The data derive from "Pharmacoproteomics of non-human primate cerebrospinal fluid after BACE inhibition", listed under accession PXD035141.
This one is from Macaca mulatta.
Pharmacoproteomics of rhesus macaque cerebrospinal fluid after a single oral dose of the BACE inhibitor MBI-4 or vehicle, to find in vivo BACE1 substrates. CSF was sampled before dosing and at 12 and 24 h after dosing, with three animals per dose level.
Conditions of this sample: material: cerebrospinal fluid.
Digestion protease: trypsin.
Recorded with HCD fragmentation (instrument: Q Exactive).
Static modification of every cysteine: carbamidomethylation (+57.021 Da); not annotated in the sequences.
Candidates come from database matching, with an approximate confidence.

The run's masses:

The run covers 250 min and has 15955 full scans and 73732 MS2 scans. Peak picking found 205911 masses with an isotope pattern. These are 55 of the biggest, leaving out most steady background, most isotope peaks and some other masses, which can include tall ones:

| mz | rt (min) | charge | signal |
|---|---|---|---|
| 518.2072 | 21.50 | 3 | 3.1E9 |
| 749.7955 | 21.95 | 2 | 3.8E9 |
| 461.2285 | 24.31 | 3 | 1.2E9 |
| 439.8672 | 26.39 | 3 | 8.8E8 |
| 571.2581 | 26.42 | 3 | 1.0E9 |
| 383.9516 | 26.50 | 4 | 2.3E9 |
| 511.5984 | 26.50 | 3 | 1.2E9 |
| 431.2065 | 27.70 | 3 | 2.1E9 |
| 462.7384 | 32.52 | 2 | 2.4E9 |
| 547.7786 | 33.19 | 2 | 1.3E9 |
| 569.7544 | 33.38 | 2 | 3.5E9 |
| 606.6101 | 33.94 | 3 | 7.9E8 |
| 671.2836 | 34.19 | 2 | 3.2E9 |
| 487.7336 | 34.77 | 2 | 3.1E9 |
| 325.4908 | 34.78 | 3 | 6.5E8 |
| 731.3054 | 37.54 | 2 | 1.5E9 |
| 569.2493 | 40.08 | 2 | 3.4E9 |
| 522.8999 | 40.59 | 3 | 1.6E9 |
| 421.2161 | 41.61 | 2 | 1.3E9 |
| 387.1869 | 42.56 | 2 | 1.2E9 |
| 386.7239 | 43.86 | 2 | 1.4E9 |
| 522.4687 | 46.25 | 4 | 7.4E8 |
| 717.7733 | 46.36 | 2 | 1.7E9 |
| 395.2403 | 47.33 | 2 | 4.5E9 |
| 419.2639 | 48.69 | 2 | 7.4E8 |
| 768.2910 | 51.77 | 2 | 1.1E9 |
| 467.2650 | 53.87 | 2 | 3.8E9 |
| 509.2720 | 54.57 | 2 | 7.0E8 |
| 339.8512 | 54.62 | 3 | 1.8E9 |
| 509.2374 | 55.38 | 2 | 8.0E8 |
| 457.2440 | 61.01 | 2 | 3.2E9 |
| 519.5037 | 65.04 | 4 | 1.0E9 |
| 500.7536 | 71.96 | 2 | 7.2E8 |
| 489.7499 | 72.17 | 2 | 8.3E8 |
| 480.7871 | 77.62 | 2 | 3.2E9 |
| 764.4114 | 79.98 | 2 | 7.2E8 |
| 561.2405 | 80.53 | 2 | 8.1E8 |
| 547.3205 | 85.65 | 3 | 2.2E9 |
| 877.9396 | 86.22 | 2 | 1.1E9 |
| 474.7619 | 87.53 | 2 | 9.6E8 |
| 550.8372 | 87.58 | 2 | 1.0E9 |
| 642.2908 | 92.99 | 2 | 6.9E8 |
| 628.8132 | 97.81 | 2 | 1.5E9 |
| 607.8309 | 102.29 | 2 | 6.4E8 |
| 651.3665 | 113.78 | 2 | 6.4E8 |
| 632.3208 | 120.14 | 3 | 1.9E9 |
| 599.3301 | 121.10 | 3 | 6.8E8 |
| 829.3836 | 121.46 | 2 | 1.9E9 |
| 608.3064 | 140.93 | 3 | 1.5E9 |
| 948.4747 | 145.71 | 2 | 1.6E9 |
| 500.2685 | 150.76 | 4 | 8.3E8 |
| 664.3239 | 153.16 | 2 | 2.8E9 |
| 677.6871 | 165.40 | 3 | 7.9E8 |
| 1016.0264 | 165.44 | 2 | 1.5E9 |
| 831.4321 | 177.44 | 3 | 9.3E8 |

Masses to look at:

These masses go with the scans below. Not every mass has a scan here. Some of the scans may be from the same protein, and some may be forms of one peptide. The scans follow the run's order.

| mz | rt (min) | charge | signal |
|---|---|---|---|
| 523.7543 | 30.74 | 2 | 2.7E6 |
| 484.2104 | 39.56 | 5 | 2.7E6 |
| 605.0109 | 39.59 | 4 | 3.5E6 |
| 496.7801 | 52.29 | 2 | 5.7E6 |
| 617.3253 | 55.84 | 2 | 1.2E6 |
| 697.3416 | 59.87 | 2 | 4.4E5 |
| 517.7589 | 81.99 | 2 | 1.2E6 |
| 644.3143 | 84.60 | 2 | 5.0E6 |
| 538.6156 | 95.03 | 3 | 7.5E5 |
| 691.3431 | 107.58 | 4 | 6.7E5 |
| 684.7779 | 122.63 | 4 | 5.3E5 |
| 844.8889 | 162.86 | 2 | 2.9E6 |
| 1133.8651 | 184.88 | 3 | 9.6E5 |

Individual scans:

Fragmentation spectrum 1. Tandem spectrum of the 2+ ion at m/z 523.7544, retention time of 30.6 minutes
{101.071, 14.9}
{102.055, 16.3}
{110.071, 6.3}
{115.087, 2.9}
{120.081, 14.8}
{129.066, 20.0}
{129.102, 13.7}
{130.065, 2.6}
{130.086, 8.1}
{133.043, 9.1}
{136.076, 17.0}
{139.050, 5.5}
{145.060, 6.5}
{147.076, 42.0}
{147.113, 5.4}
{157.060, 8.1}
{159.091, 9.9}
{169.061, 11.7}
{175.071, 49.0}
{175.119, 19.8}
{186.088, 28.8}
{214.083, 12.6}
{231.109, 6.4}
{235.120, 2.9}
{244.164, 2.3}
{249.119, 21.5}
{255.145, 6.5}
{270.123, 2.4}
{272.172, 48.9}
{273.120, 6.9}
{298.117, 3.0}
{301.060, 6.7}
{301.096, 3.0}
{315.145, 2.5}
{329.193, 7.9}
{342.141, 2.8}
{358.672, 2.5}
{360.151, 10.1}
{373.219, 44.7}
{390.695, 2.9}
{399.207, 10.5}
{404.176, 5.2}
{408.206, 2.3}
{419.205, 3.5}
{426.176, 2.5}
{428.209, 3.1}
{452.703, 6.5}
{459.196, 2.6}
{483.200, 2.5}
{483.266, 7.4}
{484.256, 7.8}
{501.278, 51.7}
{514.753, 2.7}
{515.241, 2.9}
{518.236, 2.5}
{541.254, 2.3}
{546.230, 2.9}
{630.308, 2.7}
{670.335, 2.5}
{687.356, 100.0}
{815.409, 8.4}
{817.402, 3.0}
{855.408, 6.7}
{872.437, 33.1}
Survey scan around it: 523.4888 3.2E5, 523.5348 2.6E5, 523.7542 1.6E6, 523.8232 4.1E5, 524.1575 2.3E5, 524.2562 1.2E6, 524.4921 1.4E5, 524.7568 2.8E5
Proposed peptide: SSGQWQTPR - secure, 99%
Ion assignments: 101.071 -> Q immonium, 145.060 -> int. SG, 147.076 -> a2, 157.060 -> b2-H2O, 159.091 -> W immonium, 175.071 -> b2, 175.119 -> y1, 186.088 -> int. GQ, 214.083 -> b3-H2O, 255.145 -> y2-NH3, 272.172 -> y2, 273.120 -> int. SGQ, 315.145 -> int. QW, 342.141 -> b4-H2O, 360.151 -> b4, 373.219 -> y3, 399.207 -> y6-H2O 2+, 428.209 -> y7-NH3 2+, 459.196 -> int. SGQW, 483.266 -> y4-H2O, 484.256 -> y4-NH3, 501.278 -> y4, 514.753 -> precursor-H2O 2+, 515.241 -> precursor-NH3 2+, 518.236 -> a5, 546.230 -> b5, 670.335 -> y5-NH3, 687.356 -> y5, 815.409 -> y6, 855.408 -> y7-NH3, 872.437 -> y7

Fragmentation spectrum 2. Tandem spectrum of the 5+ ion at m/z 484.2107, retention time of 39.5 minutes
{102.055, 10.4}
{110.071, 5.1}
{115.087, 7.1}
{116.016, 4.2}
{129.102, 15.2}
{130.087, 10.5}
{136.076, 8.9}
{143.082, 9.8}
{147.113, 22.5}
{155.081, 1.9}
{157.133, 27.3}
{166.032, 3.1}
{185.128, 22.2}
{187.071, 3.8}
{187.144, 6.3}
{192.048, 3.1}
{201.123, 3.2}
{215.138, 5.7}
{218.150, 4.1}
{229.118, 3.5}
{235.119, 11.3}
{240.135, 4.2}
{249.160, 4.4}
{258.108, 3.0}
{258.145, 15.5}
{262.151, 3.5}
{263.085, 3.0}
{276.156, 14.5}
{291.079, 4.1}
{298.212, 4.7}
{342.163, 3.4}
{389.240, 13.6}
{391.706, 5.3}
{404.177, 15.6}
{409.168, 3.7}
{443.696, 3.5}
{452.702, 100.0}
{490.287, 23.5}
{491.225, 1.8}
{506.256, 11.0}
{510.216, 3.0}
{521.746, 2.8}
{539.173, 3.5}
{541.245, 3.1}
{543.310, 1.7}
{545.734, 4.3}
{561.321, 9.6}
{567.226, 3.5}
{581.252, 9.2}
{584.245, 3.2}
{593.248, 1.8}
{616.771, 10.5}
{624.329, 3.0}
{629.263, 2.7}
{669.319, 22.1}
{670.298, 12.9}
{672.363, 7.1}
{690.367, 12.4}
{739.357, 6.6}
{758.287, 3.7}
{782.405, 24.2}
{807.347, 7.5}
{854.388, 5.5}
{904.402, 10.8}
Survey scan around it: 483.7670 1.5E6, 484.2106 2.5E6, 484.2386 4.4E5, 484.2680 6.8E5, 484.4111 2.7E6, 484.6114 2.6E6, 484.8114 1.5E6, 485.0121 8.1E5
Proposed peptide: YETTLEKCCAAADPHECYAK - secure, 99%
Ion assignments: 102.055 -> E immonium, 110.071 -> H immonium, 129.102 -> y1-H2O, 130.087 -> y1-NH3, 136.076 -> Y immonium, 147.113 -> y1, 201.123 -> y2-NH3, 218.150 -> y2, 258.108 -> int. AAD, 404.177 -> y6 2+, 443.696 -> y7-H2O 2+, 452.702 -> y7 2+, 510.216 -> y8 2+, 541.245 -> y4, 545.734 -> y9 2+, 581.252 -> y10 2+, 584.245 -> b9-H2O 2+, 593.248 -> b9 2+, 616.771 -> y11 2+, 758.287 -> int. PHECYA, 807.347 -> y6, 904.402 -> y7

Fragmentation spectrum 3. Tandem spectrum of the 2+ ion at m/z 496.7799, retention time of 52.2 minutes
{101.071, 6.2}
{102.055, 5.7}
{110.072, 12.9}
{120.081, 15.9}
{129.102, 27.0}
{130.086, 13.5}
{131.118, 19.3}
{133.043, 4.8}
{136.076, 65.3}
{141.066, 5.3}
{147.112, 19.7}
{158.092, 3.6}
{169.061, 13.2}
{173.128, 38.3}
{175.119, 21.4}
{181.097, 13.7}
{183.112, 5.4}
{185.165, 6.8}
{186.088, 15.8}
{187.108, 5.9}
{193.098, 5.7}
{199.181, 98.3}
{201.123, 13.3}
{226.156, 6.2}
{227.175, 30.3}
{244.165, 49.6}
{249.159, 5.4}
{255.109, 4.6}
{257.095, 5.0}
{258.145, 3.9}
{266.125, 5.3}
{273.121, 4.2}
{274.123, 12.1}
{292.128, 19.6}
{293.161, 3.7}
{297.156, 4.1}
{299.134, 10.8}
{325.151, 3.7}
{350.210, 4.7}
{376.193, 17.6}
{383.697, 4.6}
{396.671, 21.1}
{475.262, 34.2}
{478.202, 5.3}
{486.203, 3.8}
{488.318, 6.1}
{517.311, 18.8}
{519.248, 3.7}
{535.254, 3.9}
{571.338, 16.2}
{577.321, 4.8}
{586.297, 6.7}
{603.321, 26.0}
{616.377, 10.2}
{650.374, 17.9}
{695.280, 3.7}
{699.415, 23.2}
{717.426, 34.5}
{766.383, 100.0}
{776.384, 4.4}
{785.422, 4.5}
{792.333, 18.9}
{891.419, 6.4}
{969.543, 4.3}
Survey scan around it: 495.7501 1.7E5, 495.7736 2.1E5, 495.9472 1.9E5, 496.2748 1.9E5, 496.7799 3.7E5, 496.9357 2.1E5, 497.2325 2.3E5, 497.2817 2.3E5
Proposed peptide: LIYQVSNR - probable, 95%
Ion assignments: 101.071 -> Q immonium, 136.076 -> Y immonium, 158.092 -> y1-NH3, 175.119 -> y1, 187.108 -> int. VS, 199.181 -> a2, 227.175 -> b2, 292.128 -> int. YQ, 293.161 -> y5-H2O 2+, 376.193 -> y3, 383.697 -> y6 2+, 475.262 -> y4, 586.297 -> y5-NH3, 603.321 -> y5, 766.383 -> y6

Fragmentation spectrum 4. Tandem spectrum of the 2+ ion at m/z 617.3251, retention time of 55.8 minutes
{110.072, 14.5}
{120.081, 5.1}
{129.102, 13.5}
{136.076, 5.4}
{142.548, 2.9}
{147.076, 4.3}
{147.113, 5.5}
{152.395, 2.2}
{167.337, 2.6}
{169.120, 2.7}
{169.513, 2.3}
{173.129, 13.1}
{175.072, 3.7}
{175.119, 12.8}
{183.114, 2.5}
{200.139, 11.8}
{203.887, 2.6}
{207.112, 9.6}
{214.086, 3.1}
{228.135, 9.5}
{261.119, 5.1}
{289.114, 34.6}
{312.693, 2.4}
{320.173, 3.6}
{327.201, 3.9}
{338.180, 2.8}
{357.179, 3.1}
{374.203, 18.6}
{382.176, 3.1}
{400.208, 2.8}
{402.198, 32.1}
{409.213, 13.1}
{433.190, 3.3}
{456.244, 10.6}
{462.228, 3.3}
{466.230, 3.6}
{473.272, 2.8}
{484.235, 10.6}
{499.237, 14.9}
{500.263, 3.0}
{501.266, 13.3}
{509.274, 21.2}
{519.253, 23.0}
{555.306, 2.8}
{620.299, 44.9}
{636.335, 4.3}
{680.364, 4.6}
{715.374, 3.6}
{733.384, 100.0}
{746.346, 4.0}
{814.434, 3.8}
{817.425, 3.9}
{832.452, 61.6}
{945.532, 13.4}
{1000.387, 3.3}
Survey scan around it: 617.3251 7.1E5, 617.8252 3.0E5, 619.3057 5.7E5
Proposed peptide: SSNLVLTGSAER - secure, 99%
Ion assignments: 147.076 -> a2, 175.072 -> b2, 175.119 -> y1, 200.139 -> int. NL-CO, 228.135 -> int. NL, 261.119 -> a3, 289.114 -> b3, 327.201 -> int. NLV, 374.203 -> a4, 402.198 -> b4, 462.228 -> y4, 473.272 -> y9 2+, 484.235 -> b5-NH3, 501.266 -> b5, 519.253 -> y5, 620.299 -> y6, 715.374 -> y7-H2O, 733.384 -> y7, 814.434 -> y8-H2O, 832.452 -> y8, 945.532 -> y9

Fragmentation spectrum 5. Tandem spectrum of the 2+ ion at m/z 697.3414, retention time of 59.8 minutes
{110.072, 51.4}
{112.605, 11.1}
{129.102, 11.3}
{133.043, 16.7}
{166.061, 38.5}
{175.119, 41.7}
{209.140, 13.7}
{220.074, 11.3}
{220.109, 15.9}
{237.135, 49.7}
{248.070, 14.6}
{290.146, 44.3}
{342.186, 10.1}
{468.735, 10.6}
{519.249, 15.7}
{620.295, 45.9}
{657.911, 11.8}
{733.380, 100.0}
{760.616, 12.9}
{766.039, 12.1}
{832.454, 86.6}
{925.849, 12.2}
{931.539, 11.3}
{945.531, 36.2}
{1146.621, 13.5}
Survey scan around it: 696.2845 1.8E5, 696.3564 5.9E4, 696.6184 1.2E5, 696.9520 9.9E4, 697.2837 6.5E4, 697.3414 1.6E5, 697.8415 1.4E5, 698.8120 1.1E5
Against scan 4, this peptide measures about 160.03 Da heavier. Recurring here: that scan's y1, y5, y6, y7, y8 and y9.
Proposed peptide: CSSNLVLTGSAER - secure, 99%
Ion assignments: 133.043 -> a1, 175.119 -> y1, 220.074 -> a2, 248.070 -> b2, 519.249 -> y5, 620.295 -> y6, 733.380 -> y7, 832.454 -> y8, 945.531 -> y9, 1146.621 -> y11

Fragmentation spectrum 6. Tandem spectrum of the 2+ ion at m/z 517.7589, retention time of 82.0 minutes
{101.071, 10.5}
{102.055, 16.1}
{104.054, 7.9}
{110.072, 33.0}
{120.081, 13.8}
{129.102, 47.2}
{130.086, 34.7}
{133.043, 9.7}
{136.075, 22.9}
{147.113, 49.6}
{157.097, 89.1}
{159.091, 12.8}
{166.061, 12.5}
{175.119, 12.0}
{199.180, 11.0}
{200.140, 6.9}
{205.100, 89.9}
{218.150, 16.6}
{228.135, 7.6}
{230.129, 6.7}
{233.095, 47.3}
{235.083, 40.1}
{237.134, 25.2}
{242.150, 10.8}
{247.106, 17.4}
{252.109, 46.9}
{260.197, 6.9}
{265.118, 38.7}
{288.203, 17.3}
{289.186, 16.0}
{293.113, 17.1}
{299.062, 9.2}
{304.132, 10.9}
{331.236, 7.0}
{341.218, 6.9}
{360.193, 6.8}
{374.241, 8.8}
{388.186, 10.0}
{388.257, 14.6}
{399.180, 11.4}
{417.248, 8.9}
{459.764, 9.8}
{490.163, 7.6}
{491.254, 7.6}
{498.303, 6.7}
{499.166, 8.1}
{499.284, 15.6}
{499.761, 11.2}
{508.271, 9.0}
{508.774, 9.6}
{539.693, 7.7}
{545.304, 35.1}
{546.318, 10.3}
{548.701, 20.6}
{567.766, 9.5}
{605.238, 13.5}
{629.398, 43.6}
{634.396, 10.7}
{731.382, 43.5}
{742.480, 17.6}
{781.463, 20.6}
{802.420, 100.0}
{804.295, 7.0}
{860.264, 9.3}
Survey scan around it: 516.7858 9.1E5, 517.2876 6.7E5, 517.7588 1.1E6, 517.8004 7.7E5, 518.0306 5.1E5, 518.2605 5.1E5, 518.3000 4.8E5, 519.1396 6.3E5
Proposed peptide: TMAWQEIR - secure, 99%
Ion assignments: 101.071 -> Q immonium, 102.055 -> E immonium, 104.054 -> M immonium, 159.091 -> W immonium, 175.119 -> y1, 205.100 -> a2, 233.095 -> b2, 288.203 -> y2, 304.132 -> b3, 417.248 -> y3, 545.304 -> y4, 731.382 -> y5, 802.420 -> y6

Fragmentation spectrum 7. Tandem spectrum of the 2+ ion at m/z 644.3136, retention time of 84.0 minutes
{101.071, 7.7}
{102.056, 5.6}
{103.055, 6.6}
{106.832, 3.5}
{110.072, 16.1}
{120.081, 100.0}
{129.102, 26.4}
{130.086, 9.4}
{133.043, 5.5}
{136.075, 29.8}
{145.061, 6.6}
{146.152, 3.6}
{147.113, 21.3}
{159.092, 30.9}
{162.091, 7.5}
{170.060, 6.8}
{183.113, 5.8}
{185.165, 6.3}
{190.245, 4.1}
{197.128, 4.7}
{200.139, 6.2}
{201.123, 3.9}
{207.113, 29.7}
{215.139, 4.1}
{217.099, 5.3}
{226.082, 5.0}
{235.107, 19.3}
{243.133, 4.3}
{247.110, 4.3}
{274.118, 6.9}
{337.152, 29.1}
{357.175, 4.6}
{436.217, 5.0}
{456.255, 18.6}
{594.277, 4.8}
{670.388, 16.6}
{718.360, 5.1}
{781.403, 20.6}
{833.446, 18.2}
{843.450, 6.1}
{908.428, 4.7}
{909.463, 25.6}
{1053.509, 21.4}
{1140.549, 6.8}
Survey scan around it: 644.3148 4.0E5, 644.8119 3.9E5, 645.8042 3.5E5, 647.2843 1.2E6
Proposed peptide: FSGSGAGTDFTLK - probable, 90%
Ion assignments: 120.081 -> F immonium, 129.102 -> y1-H2O, 130.086 -> y1-NH3, 145.061 -> int. SG, 147.113 -> y1, 197.128 -> int. TL-H2O, 207.113 -> a2, 215.139 -> int. TL, 217.099 -> b2-H2O, 235.107 -> b2, 274.118 -> b3-H2O, 781.403 -> y7, 909.463 -> y9, 1053.509 -> y11, 1140.549 -> y12

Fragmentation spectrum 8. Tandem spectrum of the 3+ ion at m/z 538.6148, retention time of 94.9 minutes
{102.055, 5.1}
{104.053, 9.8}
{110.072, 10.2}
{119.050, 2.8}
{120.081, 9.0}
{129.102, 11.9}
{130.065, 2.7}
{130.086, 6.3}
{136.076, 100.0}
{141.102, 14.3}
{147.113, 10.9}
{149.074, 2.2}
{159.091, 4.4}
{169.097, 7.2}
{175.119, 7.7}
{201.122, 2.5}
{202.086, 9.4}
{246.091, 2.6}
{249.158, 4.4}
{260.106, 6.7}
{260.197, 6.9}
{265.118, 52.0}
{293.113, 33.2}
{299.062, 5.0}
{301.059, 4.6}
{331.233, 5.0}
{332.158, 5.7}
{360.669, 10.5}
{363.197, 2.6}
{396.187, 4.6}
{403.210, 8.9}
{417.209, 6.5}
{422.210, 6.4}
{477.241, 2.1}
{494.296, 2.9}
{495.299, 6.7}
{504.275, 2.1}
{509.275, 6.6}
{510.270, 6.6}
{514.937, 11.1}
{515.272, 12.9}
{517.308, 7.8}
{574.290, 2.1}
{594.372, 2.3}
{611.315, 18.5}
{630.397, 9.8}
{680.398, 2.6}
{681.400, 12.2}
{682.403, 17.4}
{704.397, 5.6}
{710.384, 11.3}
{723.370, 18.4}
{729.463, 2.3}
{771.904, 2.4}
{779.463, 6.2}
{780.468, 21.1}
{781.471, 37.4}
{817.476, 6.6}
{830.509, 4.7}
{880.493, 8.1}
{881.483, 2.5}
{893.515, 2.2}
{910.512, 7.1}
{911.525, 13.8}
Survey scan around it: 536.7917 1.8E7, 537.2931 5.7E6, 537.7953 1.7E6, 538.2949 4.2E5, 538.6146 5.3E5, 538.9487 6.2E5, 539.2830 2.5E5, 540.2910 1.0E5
Proposed peptide: APGELEHGLVTFSTR - secure, 99%
Ion assignments: 102.055 -> E immonium, 110.072 -> H immonium, 120.081 -> F immonium, 141.102 -> a2, 169.097 -> b2, 175.119 -> y1, 363.197 -> y3, 396.187 -> b8 2+, 509.275 -> y9 2+, 510.270 -> y4, 514.937 -> y14 3+, 515.272 -> y14 3+ isotope, 611.315 -> y5, 710.384 -> y6, 723.370 -> y13 2+, 771.904 -> y14 2+, 880.493 -> y8
Likely interfering peptide: MNTVIAALSR, charge 2, m/z 538.30; its peaks: 246.091 -> b2, 517.308 -> y5, 630.397 -> y6, 729.463 -> y7, 830.509 -> y8

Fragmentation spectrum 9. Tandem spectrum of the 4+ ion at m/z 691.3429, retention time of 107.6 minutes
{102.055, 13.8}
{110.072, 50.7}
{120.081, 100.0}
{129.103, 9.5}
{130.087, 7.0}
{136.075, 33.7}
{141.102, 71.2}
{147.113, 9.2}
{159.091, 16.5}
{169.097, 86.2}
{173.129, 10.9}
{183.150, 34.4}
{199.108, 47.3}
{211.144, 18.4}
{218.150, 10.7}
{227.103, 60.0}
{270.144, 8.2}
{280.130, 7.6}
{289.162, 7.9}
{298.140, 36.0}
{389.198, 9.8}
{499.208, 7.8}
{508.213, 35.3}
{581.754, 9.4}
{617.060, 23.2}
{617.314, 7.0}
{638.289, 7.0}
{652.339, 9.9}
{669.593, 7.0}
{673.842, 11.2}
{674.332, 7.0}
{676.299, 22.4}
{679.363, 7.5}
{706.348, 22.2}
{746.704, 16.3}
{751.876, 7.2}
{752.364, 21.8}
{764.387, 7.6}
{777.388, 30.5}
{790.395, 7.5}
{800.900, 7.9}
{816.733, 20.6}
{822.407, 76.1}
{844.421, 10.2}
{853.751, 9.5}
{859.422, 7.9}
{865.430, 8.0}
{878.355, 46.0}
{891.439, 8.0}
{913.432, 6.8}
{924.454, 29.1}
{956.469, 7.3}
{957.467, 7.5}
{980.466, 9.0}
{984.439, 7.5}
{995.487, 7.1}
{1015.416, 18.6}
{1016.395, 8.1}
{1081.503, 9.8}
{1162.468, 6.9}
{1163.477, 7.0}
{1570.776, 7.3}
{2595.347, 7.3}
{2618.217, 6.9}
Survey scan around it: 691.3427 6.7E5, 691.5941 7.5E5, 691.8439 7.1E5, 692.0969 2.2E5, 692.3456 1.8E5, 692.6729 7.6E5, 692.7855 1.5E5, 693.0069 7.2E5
Proposed peptide: APEPINTQSHSVLILFHSDNSGENR - secure, 99%
Ion assignments: 102.055 -> E immonium, 110.072 -> H immonium, 120.081 -> F immonium, 141.102 -> a2, 169.097 -> b2, 183.150 -> int. PI-CO, 199.108 -> int. PE-CO, 211.144 -> int. PI, 227.103 -> int. PE, 270.144 -> a3, 280.130 -> b3-H2O, 289.162 -> y2, 298.140 -> b3, 499.208 -> y9-H2O 2+, 508.213 -> y9 2+, 581.754 -> y10 2+, 617.060 -> y22 4+, 617.314 -> y22 4+ isotope, 638.289 -> y11 2+, 676.299 -> y6, 706.348 -> b7-NH3, 752.364 -> y20 3+, 800.900 -> y14 2+, 822.407 -> y22 3+, 844.421 -> y15 2+, 865.430 -> y23 3+, 878.355 -> y8, 956.469 -> y17 2+, 1015.416 -> y9

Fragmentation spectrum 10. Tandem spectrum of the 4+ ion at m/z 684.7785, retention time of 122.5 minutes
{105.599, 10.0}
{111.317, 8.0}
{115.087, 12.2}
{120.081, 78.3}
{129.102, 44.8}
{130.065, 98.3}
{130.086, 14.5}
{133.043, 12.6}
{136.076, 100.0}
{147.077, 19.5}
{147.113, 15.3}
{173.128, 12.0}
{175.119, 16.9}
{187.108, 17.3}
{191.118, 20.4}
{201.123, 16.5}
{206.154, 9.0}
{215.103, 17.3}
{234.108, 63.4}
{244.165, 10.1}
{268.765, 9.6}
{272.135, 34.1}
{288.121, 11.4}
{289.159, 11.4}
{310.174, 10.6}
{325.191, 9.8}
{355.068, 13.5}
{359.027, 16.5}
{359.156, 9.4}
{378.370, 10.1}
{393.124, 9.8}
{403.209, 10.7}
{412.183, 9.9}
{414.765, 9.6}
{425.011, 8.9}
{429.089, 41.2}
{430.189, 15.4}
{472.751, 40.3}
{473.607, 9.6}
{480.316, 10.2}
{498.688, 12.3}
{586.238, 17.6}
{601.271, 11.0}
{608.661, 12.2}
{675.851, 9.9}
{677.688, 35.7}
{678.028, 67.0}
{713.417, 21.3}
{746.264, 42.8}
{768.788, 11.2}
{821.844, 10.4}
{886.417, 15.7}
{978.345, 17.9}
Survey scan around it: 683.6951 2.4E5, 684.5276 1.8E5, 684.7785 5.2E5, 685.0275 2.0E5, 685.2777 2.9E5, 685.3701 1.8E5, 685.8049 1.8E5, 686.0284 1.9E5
Proposed peptide: none found

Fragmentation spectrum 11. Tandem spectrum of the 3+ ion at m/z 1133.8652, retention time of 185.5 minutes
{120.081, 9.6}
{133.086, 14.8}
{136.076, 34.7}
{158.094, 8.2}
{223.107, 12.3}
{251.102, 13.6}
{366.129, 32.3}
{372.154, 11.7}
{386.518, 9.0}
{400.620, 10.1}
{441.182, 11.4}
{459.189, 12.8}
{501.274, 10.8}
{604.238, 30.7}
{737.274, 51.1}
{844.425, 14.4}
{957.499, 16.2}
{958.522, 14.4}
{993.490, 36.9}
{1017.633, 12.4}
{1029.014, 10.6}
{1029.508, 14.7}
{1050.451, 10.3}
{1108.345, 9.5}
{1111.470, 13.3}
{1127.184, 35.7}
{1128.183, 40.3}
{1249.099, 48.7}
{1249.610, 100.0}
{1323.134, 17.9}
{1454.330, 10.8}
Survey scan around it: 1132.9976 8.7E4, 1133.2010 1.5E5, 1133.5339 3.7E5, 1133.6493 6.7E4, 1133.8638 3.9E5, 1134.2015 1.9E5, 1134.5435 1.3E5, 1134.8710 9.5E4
Proposed peptide: QPYSYDFPEDVAPALGTSFSHMLGATNPTQR with an M+2 precursor - uncertain, 55%; Q[Deamidated]PYSYDFPEDVAPALGTSFSHMLGATNPTQR with an M+1 precursor - outside chance, 5%
Ion assignments for the first candidate: 120.081 -> F immonium, 136.076 -> Y immonium, 158.094 -> y1-NH3, 223.107 -> int. YS-CO, 251.102 -> int. YS, 366.129 -> int. SYD, 372.154 -> b3-NH3, 459.189 -> b4-NH3, 501.274 -> y4, 737.274 -> b6-NH3, 844.425 -> y8, 957.499 -> y9, 993.490 -> y19 2+, 1029.014 -> y20 2+, 1029.508 -> y20 2+ isotope, 1127.184 -> precursor-H2O 3+, 1249.099 -> y24 2+, 1249.610 -> y24 2+ isotope

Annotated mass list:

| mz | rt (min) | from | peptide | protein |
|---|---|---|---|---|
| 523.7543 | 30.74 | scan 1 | SSGQWQTPR | Complement C2 (F6YJW2) |
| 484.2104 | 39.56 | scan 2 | YETTLEKCCAAADPHECYAK | ALB of Homo sapiens, a contaminant |
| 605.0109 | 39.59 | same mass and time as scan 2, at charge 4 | YETTLEKCCAAADPHECYAK | ALB of Homo sapiens, a contaminant |
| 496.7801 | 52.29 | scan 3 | LIYQVSNR | Immunglobulin light chain variable region (A0A1Z2TI00) |
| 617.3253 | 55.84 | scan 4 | SSNLVLTGSAER | Complement C2 (F6YJW2) |
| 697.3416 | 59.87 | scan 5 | CSSNLVLTGSAER | Complement C2 (F6YJW2) |
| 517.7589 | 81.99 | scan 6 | TMAWQEIR | Complement C2 (F6YJW2) |
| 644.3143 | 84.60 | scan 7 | FSGSGAGTDFTLK | Immunglobulin light chain variable region (A0A1Z2TI00) |
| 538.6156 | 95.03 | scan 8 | APGELEHGLVTFSTR | MASP1 |
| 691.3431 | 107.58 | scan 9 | APEPINTQSHSVLILFHSDNSGENR | MASP1 |
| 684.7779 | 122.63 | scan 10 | unlabelled | - |
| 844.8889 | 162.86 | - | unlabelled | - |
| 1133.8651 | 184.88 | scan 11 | QPYSYDFPEDVAPALGTSFSHMLGATNPTQR with an M+2 precursor (uncertain) | Complement C2 (F6YJW2), if the peptide is right |

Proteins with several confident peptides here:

- Scans 1, 4, 5 and 6: 4 peptides of Complement C2 (C2, F6YJW2). These scans cover residues 66-74, 115-127 and 208-215 of its 1265 residues. Scan 11 may belong here too.
- Scans 3 and 7: 2 peptides of Immunglobulin light chain variable region (A0A1Z2TI00). These scans cover residues 52-59 and 67-79 of its 112 residues.
- Scans 8 and 9: 2 peptides of Mannan-binding lectin serine protease 1 (MASP1, F7HR39). These scans cover residues 289-313 and 394-408 of its 753 residues.